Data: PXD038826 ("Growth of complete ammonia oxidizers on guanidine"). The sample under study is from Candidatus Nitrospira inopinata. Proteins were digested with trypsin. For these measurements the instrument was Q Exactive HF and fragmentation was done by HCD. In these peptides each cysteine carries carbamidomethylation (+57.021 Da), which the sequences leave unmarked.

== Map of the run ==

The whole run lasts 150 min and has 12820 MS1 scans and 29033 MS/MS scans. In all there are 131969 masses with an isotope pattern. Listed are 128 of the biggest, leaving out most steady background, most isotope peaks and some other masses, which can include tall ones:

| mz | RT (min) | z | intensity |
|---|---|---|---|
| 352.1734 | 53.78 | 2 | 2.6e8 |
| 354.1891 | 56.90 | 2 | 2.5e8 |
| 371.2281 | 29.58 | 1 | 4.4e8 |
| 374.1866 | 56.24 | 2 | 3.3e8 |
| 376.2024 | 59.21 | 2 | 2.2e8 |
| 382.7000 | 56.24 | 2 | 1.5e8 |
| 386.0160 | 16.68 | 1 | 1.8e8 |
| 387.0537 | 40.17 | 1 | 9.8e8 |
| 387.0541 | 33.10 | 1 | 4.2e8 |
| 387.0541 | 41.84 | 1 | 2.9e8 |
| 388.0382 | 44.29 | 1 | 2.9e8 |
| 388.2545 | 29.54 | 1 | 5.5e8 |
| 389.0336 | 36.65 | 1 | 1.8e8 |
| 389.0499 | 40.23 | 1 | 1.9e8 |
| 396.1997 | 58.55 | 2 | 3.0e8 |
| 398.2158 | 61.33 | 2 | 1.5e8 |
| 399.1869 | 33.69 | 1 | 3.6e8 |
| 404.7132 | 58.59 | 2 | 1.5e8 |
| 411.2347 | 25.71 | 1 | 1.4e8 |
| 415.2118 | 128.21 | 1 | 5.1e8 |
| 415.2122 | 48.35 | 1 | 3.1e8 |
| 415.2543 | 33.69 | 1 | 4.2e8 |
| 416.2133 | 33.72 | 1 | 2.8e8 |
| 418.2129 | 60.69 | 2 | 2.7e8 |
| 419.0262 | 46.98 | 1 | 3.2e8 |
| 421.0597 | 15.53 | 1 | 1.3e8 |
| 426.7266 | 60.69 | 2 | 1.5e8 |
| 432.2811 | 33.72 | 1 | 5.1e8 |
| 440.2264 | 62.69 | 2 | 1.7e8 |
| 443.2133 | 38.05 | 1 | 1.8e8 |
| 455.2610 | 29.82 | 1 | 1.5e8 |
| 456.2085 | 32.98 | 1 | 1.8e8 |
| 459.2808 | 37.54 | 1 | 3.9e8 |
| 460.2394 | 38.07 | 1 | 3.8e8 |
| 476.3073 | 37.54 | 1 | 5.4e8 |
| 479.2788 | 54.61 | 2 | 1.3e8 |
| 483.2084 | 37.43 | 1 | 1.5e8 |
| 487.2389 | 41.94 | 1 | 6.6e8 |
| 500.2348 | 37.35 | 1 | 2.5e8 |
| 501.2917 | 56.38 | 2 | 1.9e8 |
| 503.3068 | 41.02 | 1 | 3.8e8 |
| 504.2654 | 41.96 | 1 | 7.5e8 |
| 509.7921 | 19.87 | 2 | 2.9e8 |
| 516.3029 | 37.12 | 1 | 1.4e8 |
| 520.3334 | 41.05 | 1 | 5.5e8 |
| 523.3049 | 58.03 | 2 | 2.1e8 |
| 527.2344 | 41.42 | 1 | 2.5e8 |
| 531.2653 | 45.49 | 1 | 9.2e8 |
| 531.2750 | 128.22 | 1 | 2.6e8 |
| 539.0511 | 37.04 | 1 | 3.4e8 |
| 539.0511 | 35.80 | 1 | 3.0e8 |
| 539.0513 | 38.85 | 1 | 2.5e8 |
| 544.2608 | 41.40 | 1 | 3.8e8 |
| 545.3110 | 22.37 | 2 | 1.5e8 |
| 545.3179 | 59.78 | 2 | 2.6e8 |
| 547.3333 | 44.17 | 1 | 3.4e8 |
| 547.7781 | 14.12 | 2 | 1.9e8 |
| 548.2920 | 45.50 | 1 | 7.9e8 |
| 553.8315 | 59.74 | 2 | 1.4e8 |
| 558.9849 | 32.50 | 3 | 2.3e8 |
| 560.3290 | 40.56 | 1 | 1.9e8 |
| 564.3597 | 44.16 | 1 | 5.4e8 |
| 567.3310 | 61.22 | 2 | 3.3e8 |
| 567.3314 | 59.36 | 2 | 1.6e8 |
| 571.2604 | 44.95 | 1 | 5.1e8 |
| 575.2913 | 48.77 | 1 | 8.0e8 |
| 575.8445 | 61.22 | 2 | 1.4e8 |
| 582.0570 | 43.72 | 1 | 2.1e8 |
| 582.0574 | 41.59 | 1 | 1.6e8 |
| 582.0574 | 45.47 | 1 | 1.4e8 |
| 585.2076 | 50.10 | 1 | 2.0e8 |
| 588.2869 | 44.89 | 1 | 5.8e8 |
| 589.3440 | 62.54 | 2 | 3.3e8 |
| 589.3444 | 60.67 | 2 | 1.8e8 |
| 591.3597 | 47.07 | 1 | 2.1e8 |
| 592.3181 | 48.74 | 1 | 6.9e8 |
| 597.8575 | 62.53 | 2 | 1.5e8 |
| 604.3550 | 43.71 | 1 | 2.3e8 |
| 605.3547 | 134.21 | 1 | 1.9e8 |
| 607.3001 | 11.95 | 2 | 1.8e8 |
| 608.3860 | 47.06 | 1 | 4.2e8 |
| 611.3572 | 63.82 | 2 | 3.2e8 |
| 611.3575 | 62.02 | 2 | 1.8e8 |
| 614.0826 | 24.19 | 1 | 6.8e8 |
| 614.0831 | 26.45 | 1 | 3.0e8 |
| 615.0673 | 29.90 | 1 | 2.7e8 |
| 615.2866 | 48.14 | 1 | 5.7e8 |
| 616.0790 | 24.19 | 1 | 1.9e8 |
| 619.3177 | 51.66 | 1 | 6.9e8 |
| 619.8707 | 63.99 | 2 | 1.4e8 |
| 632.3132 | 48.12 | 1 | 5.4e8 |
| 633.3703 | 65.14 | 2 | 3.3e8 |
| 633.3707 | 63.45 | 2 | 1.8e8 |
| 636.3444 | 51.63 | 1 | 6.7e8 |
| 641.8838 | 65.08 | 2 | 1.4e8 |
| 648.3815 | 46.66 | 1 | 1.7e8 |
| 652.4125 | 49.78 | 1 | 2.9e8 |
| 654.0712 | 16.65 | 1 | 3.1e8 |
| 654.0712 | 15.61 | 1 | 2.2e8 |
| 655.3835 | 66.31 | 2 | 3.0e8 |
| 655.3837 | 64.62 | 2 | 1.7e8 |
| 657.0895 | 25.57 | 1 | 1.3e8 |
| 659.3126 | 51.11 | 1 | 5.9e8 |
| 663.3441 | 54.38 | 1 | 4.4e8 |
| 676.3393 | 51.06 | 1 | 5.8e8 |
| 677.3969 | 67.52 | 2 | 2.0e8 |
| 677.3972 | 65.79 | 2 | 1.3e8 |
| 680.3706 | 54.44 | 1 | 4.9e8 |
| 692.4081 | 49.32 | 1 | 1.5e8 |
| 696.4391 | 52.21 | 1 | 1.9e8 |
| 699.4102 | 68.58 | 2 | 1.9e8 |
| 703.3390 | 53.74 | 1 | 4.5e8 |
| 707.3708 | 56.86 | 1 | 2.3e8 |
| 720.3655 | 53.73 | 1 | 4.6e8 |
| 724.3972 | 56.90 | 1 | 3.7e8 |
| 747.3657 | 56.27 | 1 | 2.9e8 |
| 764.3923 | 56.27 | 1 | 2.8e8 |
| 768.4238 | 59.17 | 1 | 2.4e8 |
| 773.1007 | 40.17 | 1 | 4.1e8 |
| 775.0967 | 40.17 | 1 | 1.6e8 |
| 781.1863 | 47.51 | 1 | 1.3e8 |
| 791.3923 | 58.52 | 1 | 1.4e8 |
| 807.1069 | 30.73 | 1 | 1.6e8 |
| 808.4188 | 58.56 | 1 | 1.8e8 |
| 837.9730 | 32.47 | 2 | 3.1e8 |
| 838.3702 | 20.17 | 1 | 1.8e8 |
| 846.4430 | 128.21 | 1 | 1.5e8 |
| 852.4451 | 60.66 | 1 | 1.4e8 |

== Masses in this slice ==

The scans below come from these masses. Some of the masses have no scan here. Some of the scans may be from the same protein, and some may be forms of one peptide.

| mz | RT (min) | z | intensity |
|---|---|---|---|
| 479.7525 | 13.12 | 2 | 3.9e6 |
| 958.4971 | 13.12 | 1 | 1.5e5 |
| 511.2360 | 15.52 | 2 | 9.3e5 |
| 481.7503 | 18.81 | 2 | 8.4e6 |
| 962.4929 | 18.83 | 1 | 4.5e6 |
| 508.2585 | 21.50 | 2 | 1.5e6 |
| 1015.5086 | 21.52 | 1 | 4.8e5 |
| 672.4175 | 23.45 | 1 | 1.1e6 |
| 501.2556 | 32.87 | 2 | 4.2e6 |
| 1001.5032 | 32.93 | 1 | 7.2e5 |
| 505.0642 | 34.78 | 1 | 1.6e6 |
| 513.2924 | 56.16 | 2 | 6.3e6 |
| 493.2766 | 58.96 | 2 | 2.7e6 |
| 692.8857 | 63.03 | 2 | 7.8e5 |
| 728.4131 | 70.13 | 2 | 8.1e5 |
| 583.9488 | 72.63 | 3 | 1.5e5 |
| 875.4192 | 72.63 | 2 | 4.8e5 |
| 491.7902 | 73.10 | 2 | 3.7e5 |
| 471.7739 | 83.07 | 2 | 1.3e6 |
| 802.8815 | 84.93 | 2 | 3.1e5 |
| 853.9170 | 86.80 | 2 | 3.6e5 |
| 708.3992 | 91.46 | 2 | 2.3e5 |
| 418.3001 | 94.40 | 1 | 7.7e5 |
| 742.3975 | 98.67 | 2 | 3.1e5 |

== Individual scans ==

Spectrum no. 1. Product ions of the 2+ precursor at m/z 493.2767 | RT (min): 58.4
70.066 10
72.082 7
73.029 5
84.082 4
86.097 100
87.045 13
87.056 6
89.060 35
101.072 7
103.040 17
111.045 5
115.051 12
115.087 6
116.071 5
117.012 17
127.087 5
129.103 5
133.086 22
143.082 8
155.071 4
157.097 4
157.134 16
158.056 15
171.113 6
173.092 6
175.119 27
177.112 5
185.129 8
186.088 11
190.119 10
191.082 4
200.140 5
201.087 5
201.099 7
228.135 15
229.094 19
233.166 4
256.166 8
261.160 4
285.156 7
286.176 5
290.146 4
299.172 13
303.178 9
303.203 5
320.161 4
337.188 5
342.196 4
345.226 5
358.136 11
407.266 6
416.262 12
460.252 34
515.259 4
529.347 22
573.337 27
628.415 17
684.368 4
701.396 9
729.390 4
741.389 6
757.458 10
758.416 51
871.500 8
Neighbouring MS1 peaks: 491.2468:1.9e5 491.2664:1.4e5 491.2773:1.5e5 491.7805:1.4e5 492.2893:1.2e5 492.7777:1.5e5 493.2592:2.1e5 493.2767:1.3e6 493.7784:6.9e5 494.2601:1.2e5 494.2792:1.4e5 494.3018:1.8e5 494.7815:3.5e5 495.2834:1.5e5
Peak identities:
86.097	immonium L/I
87.056	a1
101.072	immonium Q
115.051	b1
171.113	internal IG
175.119	y1
186.088	internal GQ
200.140	a2
228.135	b2
285.156	b3
290.146	y2
299.172	internal IGQ
342.196	y6-18(2+)
460.252	y4
573.337	y5
684.368	y6-17
701.396	y6
741.389	y7-17
758.416	y7
871.500	y8
Suggested sequence: (carb)-AIGQIGLDR
How sure: fairly high
Protein: Bacterioferritin (bfrA, A0A0S4KWQ3, Candidatus Nitrospira)

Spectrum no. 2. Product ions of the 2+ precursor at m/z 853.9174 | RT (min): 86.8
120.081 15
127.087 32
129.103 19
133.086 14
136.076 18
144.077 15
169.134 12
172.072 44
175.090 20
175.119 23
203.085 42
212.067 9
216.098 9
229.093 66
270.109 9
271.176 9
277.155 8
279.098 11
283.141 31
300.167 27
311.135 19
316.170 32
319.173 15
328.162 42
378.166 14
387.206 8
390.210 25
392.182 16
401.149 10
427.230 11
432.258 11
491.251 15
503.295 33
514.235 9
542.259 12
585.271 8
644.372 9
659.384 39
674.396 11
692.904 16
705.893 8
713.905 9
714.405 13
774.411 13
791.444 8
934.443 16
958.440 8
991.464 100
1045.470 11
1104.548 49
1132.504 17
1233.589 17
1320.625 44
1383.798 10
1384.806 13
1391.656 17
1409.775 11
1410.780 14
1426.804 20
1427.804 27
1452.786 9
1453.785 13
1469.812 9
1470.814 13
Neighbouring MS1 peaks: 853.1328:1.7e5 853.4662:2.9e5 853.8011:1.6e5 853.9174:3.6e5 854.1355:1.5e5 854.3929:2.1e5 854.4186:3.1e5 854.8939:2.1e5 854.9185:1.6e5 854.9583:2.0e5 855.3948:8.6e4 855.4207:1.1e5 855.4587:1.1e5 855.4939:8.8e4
Peak identities:
175.090	a2
175.119	y1
203.085	b2
216.098	internal ASG
316.170	b3
319.173	y3
387.206	b4
390.210	y4
503.295	y5
585.271	b6-18
659.384	y7
774.411	y8
934.443	y9
991.464	y10
1104.548	y11
1233.589	y12
1320.625	y13
1391.656	y14
Suggested sequence: AMLASEIGCDGVIASGR
How sure: high
Protein: Orotidine 5'-phosphate decarboxylase (pyrF, A0A0S4KT81, Candidatus Nitrospira)

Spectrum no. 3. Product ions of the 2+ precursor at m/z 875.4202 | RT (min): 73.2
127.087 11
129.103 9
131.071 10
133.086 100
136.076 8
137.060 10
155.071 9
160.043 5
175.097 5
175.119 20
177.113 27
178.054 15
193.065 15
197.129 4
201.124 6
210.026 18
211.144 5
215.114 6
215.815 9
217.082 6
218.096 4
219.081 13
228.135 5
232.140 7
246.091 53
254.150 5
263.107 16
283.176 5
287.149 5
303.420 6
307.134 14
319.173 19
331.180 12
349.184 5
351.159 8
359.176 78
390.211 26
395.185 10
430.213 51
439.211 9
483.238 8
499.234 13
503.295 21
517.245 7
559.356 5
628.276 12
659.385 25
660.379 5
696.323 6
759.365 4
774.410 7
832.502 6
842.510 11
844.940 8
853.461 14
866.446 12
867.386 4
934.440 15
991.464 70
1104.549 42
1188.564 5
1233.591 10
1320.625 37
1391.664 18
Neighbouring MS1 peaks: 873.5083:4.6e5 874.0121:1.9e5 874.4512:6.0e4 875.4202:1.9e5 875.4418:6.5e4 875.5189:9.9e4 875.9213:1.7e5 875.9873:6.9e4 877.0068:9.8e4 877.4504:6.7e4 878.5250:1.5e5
Compared with scan 2, this peptide measures about 43.01 Da heavier. Shared peaks include scan 2's y7, y8, y9, y10, y11, y12, y13 and y14. Shifted by that mass: scan 2's b2 to 246.091, b3 to 359.176, b4 to 430.213.
Peak identities:
175.119	y1
215.114	y2-17
217.082	internal SE
218.096	a2
232.140	y2
246.091	b2
319.173	y3
331.180	a3
359.176	b3
390.211	y4
430.213	b4
499.234	b5-18
503.295	y5
517.245	b5
628.276	b6-18
659.385	y7
759.365	b7
774.410	y8
934.440	y9
991.464	y10
1104.549	y11
1233.591	y12
1320.625	y13
1391.664	y14
Suggested sequence: (carb)-AMLASEIGCDGVIASGR
How sure: fairly high
Protein: Orotidine 5'-phosphate decarboxylase (pyrF, A0A0S4KT81, Candidatus Nitrospira)

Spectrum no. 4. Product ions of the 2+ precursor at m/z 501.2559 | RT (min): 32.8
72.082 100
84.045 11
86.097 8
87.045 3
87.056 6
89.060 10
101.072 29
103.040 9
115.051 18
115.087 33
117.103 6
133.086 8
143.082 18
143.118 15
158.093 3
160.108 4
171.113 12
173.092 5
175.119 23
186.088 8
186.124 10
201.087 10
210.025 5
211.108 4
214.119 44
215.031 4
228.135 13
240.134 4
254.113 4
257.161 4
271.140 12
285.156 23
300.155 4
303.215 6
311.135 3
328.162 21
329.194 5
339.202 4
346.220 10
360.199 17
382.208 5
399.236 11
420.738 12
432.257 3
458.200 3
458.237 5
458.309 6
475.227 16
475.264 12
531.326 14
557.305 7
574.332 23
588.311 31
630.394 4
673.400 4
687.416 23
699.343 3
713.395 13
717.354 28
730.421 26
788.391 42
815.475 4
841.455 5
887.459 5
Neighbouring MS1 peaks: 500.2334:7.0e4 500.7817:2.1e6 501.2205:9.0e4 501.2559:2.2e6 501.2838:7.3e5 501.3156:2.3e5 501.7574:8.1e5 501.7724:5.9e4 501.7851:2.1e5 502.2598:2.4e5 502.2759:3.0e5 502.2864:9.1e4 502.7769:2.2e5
Peak identities:
72.082	immonium V
84.045	immonium E-18
86.097	immonium L/I
87.056	a1
115.051	b1
143.118	internal VA-28
158.093	y1-17
171.113	internal VA
173.092	internal AE-28
175.119	y1
186.088	internal NA
186.124	a2
201.087	internal AE
214.119	b2
257.161	a3
285.156	b3
300.155	internal VAE
360.199	y3
458.200	y4-17
475.227	y4
588.311	y5
699.343	y6-18
717.354	y6
788.391	y7
887.459	y8
Suggested sequence: (carb)-AVAEIDNAR
How sure: fairly high
Protein: Putative RND-type efflux transporter, membrane-fusion protein (NITINOP_0715, A0A0S4KR91, Candidatus Nitrospira)

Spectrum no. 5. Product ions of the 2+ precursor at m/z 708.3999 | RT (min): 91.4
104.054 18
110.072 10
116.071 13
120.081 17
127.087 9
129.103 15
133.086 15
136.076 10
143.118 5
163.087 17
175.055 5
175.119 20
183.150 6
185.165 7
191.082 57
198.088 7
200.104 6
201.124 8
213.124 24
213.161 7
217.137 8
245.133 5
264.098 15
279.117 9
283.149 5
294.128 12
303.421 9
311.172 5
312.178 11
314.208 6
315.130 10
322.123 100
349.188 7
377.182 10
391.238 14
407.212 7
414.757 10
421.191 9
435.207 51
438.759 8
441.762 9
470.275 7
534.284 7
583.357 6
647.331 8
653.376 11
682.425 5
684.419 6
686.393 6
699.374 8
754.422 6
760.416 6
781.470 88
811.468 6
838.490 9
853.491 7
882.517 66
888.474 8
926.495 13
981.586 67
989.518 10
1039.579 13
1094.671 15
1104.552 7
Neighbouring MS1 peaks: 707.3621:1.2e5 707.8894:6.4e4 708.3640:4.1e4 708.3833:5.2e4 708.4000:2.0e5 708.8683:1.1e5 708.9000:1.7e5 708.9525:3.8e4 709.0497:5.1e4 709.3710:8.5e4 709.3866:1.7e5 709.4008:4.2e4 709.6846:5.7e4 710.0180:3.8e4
Peak identities:
104.054	immonium M
120.081	immonium F
129.103	y1-18
163.087	a1
185.165	internal IV-28
191.082	b1
201.124	internal VT
213.161	internal IV
217.137	internal MI-28
245.133	internal MI
294.128	a2
314.208	internal IVT
322.123	b2
391.238	y8(2+)
407.212	a3
435.207	b3
441.762	y9(2+)
684.419	y7
781.470	y8
882.517	y9
888.474	b8
981.586	y10
1094.671	y11
Suggested sequence: (carb)-FMIVTPGVRPAGK
How sure: fairly high
Protein: Orotidine 5'-phosphate decarboxylase (pyrF, A0A0S4KT81, Candidatus Nitrospira)

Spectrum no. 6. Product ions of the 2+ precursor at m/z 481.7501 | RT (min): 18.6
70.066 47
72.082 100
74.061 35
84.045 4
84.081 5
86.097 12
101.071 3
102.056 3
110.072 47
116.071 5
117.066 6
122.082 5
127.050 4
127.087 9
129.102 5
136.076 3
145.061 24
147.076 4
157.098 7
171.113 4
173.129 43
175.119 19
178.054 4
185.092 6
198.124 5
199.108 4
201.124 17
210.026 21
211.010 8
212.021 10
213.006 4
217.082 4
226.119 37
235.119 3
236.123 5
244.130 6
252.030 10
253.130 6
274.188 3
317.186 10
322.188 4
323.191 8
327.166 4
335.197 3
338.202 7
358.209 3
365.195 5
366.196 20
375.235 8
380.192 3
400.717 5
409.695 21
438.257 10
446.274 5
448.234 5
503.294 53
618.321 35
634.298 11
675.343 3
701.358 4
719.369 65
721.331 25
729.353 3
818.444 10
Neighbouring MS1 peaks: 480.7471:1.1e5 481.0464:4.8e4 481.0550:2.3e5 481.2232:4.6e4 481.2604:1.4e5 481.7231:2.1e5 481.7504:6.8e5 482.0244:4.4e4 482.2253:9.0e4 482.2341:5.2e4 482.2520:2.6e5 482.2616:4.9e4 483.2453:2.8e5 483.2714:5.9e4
Peak identities:
72.082	immonium V
74.061	immonium T
117.066	a1
145.061	b1
173.129	internal VT-28
175.119	y1
201.124	internal VT
217.082	internal TD
226.119	b2-18
244.130	b2
274.188	y2
317.186	a3
327.166	b3-18
358.209	y3-17
375.235	y3
400.717	y8-18(2+)
446.274	y4
503.294	y5
618.321	y6
701.358	y7-18
719.369	y7
818.444	y8
Suggested sequence: (carb)-TVTDGATVR
How sure: fairly high
Protein: Rhamnogalacturonan lyase domain-containing protein (NITINOP_0726, A0A0S4KNY2, Candidatus Nitrospira)

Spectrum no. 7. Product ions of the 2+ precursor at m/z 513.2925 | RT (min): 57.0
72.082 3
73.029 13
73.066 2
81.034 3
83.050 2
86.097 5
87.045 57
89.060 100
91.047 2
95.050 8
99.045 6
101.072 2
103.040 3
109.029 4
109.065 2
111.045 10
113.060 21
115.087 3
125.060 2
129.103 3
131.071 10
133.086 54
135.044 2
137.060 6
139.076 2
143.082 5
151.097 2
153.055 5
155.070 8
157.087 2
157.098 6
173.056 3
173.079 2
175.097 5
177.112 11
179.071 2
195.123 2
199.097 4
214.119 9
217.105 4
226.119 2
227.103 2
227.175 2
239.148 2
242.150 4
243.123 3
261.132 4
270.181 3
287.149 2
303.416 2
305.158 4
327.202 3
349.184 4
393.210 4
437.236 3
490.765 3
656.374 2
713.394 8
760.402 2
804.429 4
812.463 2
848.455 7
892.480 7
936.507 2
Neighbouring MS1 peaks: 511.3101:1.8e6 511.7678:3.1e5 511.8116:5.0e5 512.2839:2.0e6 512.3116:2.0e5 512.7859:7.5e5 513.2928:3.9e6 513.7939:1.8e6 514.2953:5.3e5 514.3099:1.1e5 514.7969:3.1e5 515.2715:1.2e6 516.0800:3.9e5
Peak identities:
72.082	immonium V
86.097	immonium L/I
115.087	a1
143.082	b1
214.119	b2
656.374	y6
713.394	y7
812.463	y8
Suggested sequence: (carb)-VAVGAAELPR
How sure: very low
Protein: Endoribonuclease L-PSP/chorismate mutase-like domain-containing protein (NITINOP_2534, A0A0S4L0H4, Candidatus Nitrospira), if the peptide is right

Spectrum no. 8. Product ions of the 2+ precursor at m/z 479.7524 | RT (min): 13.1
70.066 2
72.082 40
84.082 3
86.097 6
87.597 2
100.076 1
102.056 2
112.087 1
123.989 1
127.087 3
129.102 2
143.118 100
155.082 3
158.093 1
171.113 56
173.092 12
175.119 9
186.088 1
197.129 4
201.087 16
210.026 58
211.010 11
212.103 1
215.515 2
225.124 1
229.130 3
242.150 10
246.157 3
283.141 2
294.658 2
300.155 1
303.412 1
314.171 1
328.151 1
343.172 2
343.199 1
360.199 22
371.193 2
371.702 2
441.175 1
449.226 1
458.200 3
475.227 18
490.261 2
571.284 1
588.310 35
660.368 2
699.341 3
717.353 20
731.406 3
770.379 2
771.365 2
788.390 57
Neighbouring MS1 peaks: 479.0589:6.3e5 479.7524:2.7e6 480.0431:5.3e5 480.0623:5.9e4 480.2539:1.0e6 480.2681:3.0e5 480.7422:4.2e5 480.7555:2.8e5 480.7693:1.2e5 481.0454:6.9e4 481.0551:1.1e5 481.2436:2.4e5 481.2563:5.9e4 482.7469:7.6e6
Relative to scan 4, the neutral mass is about 43.01 Da lighter. Recurring here: scan 4's y1, y3, y4, y5, y6 and y7. Moved by the same mass: scan 4's b2 to 171.113, b3 to 242.150.
Peak identities:
72.082	immonium V
86.097	immonium L/I
102.056	immonium E
112.087	immonium R-17
143.118	a2
158.093	y1-17
171.113	b2
173.092	internal AE-28
175.119	y1
186.088	internal NA
201.087	internal AE
229.130	y2-17
242.150	b3
246.157	y2
294.658	y5(2+)
300.155	internal VAE
314.171	internal AEI
343.172	y3-17
343.199	a4
360.199	y3
371.193	b4
458.200	y4-17
475.227	y4
571.284	y5-17
588.310	y5
699.341	y6-18
717.353	y6
770.379	y7-18
771.365	y7-17
788.390	y7
Suggested sequence: AVAEIDNAR
How sure: high
Protein: Putative RND-type efflux transporter, membrane-fusion protein (NITINOP_0715, A0A0S4KR91, Candidatus Nitrospira)

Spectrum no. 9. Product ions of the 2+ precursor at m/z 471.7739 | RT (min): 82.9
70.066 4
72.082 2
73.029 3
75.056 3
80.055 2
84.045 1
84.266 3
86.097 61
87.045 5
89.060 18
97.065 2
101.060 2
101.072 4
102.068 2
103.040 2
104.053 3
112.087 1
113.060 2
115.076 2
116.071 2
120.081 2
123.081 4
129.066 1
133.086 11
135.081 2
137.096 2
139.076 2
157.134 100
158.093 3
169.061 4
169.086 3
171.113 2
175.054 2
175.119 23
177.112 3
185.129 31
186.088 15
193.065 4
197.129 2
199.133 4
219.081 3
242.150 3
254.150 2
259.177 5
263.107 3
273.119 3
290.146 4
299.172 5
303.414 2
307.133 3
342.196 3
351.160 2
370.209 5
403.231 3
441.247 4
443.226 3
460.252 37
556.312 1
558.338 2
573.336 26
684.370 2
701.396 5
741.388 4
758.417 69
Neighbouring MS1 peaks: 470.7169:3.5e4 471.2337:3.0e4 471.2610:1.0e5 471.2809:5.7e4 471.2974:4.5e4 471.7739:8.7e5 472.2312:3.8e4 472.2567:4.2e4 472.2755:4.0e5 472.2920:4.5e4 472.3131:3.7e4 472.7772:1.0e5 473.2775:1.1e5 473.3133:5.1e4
Compared with scan 1, this peptide measures about 43.01 Da lighter. The peaks in common include scan 1's y1, y2, y4, y5, y6 and y7. Moved by the same mass: scan 1's b2 to 185.129, b3 to 242.150.
Peak identities:
84.045	immonium Q-17
86.097	immonium L/I
101.072	immonium Q
112.087	immonium R-17
157.134	a2
158.093	y1-17
171.113	internal IG
175.119	y1
185.129	b2
186.088	internal GQ
242.150	b3
273.119	y2-17
290.146	y2
299.172	internal IGQ
342.196	y6-18(2+)
370.209	b4
403.231	y3
443.226	y4-17
460.252	y4
556.312	y5-17
573.336	y5
684.370	y6-17
701.396	y6
741.388	y7-17
758.417	y7
Suggested sequence: AIGQIGLDR
How sure: high
Protein: Bacterioferritin (bfrA, A0A0S4KWQ3, Candidatus Nitrospira)

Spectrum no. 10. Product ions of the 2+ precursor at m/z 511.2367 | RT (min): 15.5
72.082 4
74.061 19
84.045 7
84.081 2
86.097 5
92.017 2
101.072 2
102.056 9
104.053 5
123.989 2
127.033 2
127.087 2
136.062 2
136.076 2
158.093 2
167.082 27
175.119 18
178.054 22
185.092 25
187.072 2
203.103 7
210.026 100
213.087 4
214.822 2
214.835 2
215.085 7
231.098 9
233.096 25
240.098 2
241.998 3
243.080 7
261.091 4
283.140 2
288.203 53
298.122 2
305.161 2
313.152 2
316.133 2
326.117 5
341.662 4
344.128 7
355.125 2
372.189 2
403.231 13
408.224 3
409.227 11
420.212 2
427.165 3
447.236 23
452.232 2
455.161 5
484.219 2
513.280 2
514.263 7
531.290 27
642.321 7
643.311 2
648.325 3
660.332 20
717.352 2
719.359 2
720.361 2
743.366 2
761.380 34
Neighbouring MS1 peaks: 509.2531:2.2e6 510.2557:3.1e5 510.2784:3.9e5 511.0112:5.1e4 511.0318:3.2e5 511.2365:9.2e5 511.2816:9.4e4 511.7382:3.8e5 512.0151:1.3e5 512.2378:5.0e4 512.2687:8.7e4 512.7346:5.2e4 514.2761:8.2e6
Peak identities:
74.061	immonium T
84.045	immonium E-18
86.097	immonium L/I
101.072	immonium Q
102.056	a1
104.053	immonium M
158.093	y1-17
175.119	y1
203.103	internal TE-28
213.087	internal TE-18
231.098	internal TE
233.096	a2
243.080	b2-18
261.091	b2
288.203	y2
344.128	b3-18
372.189	y6-18(2+)
403.231	y3
513.280	y4-18
514.263	y4-17
531.290	y4
642.321	y5-18
643.311	y5-17
660.332	y5
743.366	y6-18
761.380	y6
Suggested sequence: EMTEQDLR
How sure: high
Protein: Putative cytochrome c (NITINOP_1624, A0A0S4KQG3, Candidatus Nitrospira)

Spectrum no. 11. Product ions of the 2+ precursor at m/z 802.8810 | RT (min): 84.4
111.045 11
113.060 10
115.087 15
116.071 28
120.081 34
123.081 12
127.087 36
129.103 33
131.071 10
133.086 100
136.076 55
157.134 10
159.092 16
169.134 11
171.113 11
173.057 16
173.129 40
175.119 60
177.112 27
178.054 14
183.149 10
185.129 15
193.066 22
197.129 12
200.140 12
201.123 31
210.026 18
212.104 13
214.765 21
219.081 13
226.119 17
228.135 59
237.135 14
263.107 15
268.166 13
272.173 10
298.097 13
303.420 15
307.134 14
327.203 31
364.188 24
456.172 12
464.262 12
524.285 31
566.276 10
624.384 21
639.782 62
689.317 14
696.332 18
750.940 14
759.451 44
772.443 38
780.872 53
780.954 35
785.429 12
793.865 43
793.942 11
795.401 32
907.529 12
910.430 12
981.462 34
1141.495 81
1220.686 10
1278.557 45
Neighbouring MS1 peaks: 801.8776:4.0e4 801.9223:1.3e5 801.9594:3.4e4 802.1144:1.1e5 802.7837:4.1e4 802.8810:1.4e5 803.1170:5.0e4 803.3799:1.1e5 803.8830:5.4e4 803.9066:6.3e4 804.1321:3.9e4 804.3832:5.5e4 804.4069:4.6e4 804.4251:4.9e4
Peak identities:
120.081	immonium F
175.119	y1
200.140	a2
228.135	b2
327.203	b3
464.262	b4
524.285	y4
639.782	y11(2+)
689.317	y12(2+)
696.332	y6
795.401	y7
910.430	y8
981.462	y9
1141.495	y10
1278.557	y11
Suggested sequence: (carb)-AIVHCADVGDFTTR
How sure: medium
Protein: Bacterioferritin (bfrA, A0A0S4KWQ3, Candidatus Nitrospira), if the peptide is right

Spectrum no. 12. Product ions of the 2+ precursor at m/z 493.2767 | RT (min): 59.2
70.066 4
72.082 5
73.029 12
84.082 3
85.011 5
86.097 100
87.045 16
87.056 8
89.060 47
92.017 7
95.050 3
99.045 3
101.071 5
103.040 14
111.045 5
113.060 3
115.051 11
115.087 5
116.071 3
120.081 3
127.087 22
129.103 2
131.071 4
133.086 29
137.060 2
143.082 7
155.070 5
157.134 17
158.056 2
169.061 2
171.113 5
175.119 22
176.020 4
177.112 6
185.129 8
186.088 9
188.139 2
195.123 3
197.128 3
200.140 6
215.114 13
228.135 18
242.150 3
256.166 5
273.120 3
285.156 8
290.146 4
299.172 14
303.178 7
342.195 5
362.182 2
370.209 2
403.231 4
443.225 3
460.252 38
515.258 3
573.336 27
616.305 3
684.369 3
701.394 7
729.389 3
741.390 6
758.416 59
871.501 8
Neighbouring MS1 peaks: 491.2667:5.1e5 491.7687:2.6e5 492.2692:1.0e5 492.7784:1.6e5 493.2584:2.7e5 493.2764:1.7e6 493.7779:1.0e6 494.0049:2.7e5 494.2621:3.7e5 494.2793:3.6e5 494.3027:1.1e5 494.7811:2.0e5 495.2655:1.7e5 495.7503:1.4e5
Same precursor as scan 1. Recurring here: scan 1's b3, y1, y2, y4, y5, y6, y7 and y8.
Peak identities:
86.097	immonium L/I
87.056	a1
101.071	immonium Q
115.051	b1
171.113	internal IG
175.119	y1
186.088	internal GQ
200.140	a2
228.135	b2
242.150	internal QI
273.120	y2-17
285.156	b3
290.146	y2
299.172	internal IGQ
342.195	y6-18(2+)
403.231	y3
443.225	y4-17
460.252	y4
573.336	y5
684.369	y6-17
701.394	y6
741.390	y7-17
758.416	y7
871.501	y8
Suggested sequence: (carb)-AIGQIGLDR
How sure: fairly high
Protein: Bacterioferritin (bfrA, A0A0S4KWQ3, Candidatus Nitrospira)

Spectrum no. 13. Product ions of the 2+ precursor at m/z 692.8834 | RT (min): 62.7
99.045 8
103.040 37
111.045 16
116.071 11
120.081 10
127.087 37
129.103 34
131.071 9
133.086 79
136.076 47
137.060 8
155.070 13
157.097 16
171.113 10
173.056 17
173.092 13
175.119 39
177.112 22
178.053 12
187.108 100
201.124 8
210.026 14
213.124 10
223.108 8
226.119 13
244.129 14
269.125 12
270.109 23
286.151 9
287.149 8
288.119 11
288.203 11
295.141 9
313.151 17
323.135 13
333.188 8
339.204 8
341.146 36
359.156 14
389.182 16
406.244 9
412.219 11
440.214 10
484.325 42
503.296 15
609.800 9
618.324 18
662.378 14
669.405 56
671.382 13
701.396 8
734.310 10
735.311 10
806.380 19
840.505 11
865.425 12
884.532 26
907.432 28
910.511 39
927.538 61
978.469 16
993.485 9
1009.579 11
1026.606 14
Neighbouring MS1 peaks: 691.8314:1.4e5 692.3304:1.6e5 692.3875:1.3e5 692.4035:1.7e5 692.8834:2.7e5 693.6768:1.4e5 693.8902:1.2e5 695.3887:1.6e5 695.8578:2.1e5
Peak identities:
175.119	y1
270.109	b3-18
288.119	b3
288.203	y2
341.146	b4-18
359.156	b4
440.214	b5-18
484.325	y4
669.405	y6
840.505	y7
910.511	y8-17
927.538	y8
1009.579	y9-17
1026.606	y9
Suggested sequence: EGTAVSK(carb)GQPVIR
How sure: fairly high
Protein: Putative RND-type efflux transporter, membrane-fusion protein (NITINOP_0715, A0A0S4KR91, Candidatus Nitrospira)

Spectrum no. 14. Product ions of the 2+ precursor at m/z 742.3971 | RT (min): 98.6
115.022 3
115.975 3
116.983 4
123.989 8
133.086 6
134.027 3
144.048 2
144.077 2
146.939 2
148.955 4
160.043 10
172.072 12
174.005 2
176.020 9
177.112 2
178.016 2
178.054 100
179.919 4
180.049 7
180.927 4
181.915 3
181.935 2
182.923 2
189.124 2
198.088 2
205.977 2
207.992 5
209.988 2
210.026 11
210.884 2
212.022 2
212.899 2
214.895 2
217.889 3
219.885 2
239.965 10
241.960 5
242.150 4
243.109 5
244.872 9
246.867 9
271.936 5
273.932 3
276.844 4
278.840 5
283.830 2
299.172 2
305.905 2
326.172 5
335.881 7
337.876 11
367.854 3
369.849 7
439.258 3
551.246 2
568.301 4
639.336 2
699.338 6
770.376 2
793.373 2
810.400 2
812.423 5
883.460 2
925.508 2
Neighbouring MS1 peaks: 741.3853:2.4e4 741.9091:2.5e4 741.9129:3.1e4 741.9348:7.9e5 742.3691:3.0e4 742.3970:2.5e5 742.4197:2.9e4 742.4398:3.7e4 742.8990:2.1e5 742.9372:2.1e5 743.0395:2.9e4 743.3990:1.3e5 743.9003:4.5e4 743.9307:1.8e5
Peak identities:
144.077	a1
172.072	b1
189.124	y2
243.109	b2
299.172	y3-18
551.246	b5-17
793.373	b7-17
810.400	b7
Suggested sequence: (carb)-QAPVEIEMILQVA
How sure: low
Protein: Endoribonuclease L-PSP/chorismate mutase-like domain-containing protein (NITINOP_2534, A0A0S4L0H4, Candidatus Nitrospira), if the peptide is right

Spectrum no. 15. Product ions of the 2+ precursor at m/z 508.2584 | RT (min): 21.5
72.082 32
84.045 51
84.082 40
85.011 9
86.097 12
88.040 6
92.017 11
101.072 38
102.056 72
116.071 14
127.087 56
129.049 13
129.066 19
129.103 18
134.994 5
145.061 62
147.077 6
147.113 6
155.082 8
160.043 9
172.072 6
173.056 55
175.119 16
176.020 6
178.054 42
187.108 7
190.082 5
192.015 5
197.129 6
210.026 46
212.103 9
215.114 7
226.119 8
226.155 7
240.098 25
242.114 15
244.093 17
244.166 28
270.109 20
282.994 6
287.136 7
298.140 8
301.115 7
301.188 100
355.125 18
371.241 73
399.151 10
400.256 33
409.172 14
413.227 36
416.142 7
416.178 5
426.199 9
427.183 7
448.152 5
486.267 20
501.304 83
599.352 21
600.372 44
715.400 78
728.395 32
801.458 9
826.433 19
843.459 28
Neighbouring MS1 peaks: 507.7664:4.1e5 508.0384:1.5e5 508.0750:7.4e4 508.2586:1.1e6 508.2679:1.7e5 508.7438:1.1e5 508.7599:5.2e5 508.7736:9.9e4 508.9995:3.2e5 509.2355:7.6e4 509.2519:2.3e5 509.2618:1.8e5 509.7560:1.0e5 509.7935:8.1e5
Peak identities:
72.082	immonium V
84.045	immonium E-18
84.082	immonium K-17
88.040	immonium D
101.072	immonium Q
102.056	immonium E
127.087	internal GP-28
129.103	y1-18
145.061	a1
147.113	y1
155.082	internal GP
173.056	b1
226.155	y2-18
244.093	internal QD
244.166	y2
301.115	b2
301.188	y3
400.256	y4
413.227	y8-18(2+)
416.142	b3
501.304	y5
600.372	y6
715.400	y7
826.433	y8-17
843.459	y8
Suggested sequence: (carb)-EQDVTVGPK
How sure: fairly high
Protein: Rhamnogalacturonan lyase domain-containing protein (NITINOP_0726, A0A0S4KNY2, Candidatus Nitrospira)

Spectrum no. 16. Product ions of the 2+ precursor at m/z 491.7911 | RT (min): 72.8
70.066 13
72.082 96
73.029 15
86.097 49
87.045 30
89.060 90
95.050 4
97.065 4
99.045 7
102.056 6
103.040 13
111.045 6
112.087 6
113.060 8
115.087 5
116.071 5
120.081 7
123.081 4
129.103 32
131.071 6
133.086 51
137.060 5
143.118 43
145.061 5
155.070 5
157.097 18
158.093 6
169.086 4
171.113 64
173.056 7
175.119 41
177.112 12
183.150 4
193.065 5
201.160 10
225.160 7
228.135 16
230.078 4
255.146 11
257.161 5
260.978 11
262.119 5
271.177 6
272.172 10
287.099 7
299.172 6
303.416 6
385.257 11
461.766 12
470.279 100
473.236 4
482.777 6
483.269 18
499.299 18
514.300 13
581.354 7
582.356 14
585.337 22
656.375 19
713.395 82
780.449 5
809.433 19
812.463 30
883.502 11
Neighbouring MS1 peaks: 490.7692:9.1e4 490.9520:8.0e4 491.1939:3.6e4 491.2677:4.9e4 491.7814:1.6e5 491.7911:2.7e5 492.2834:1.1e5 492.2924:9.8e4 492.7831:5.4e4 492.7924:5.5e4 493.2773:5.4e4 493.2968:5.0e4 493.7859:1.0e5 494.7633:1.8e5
Peak identities:
70.066	immonium P
72.082	immonium V
86.097	immonium L/I
102.056	immonium E
112.087	immonium R-17
129.103	internal VG-28
143.118	a2
157.097	internal VG
158.093	y1-17
171.113	b2
175.119	y1
228.135	internal AVG
255.146	y2-17
272.172	y2
299.172	internal AVGA
385.257	y3
514.300	y4
585.337	y5
656.375	y6
713.395	y7
812.463	y8
883.502	y9
Suggested sequence: VAVGAAELPR
How sure: high
Protein: Endoribonuclease L-PSP/chorismate mutase-like domain-containing protein (NITINOP_2534, A0A0S4L0H4, Candidatus Nitrospira)

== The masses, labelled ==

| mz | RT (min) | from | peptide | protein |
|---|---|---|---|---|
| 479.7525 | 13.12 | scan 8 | AVAEIDNAR | Putative RND-type efflux transporter, membrane-fusion protein (A0A0S4KR91) |
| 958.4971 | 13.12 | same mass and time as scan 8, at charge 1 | AVAEIDNAR | Putative RND-type efflux transporter, membrane-fusion protein (A0A0S4KR91) |
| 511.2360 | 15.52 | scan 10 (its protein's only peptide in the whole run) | EMTEQDLR | Putative cytochrome c (A0A0S4KQG3) (rests on one peptide) |
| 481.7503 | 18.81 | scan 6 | (carb)-TVTDGATVR | Rhamnogalacturonan lyase domain-containing protein (A0A0S4KNY2) |
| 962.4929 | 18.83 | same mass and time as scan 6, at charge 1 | (carb)-TVTDGATVR | Rhamnogalacturonan lyase domain-containing protein (A0A0S4KNY2) |
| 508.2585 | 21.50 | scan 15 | (carb)-EQDVTVGPK | Rhamnogalacturonan lyase domain-containing protein (A0A0S4KNY2) |
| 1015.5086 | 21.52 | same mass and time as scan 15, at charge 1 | (carb)-EQDVTVGPK | Rhamnogalacturonan lyase domain-containing protein (A0A0S4KNY2) |
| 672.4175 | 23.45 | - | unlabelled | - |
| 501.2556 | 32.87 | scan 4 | (carb)-AVAEIDNAR | Putative RND-type efflux transporter, membrane-fusion protein (A0A0S4KR91) |
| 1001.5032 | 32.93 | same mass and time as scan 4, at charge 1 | (carb)-AVAEIDNAR | Putative RND-type efflux transporter, membrane-fusion protein (A0A0S4KR91) |
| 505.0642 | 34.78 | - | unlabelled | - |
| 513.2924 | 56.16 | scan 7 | (carb)-VAVGAAELPR (only a guess) | Endoribonuclease L-PSP/chorismate mutase-like domain-containing protein (A0A0S4L0H4), if the peptide is right |
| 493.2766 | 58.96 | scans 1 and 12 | (carb)-AIGQIGLDR | bfrA |
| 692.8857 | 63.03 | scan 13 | EGTAVSK(carb)GQPVIR | Putative RND-type efflux transporter, membrane-fusion protein (A0A0S4KR91) |
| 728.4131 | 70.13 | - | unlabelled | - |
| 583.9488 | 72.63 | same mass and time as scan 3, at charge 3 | (carb)-AMLASEIGCDGVIASGR | pyrF |
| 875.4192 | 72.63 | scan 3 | (carb)-AMLASEIGCDGVIASGR | pyrF |
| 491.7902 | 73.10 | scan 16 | VAVGAAELPR | Endoribonuclease L-PSP/chorismate mutase-like domain-containing protein (A0A0S4L0H4) |
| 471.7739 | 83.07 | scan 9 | AIGQIGLDR | bfrA |
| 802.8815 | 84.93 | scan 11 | (carb)-AIVHCADVGDFTTR (uncertain) | bfrA, if the peptide is right |
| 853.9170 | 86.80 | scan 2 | AMLASEIGCDGVIASGR | pyrF |
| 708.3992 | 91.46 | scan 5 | (carb)-FMIVTPGVRPAGK | pyrF |
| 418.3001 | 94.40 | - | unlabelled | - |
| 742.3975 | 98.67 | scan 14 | (carb)-QAPVEIEMILQVA (only a guess) | Endoribonuclease L-PSP/chorismate mutase-like domain-containing protein (A0A0S4L0H4), if the peptide is right |

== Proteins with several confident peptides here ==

- Scans 2, 3 and 5: 2 peptides of Orotidine 5'-phosphate decarboxylase (pyrF, A0A0S4KT81, Candidatus Nitrospira). These scans cover residues 143-159 and 172-184 of its 237 residues.
- Scans 4, 8 and 13: 2 peptides of Putative RND-type efflux transporter, membrane-fusion protein (NITINOP_0715, A0A0S4KR91, Candidatus Nitrospira). These scans cover residues 81-93 and 106-114 of its 350 residues.
- Scans 6 and 15: 2 peptides of Rhamnogalacturonan lyase domain-containing protein (NITINOP_0726, A0A0S4KNY2, Candidatus Nitrospira). These scans cover residues 33-41 and 236-244 of its 256 residues.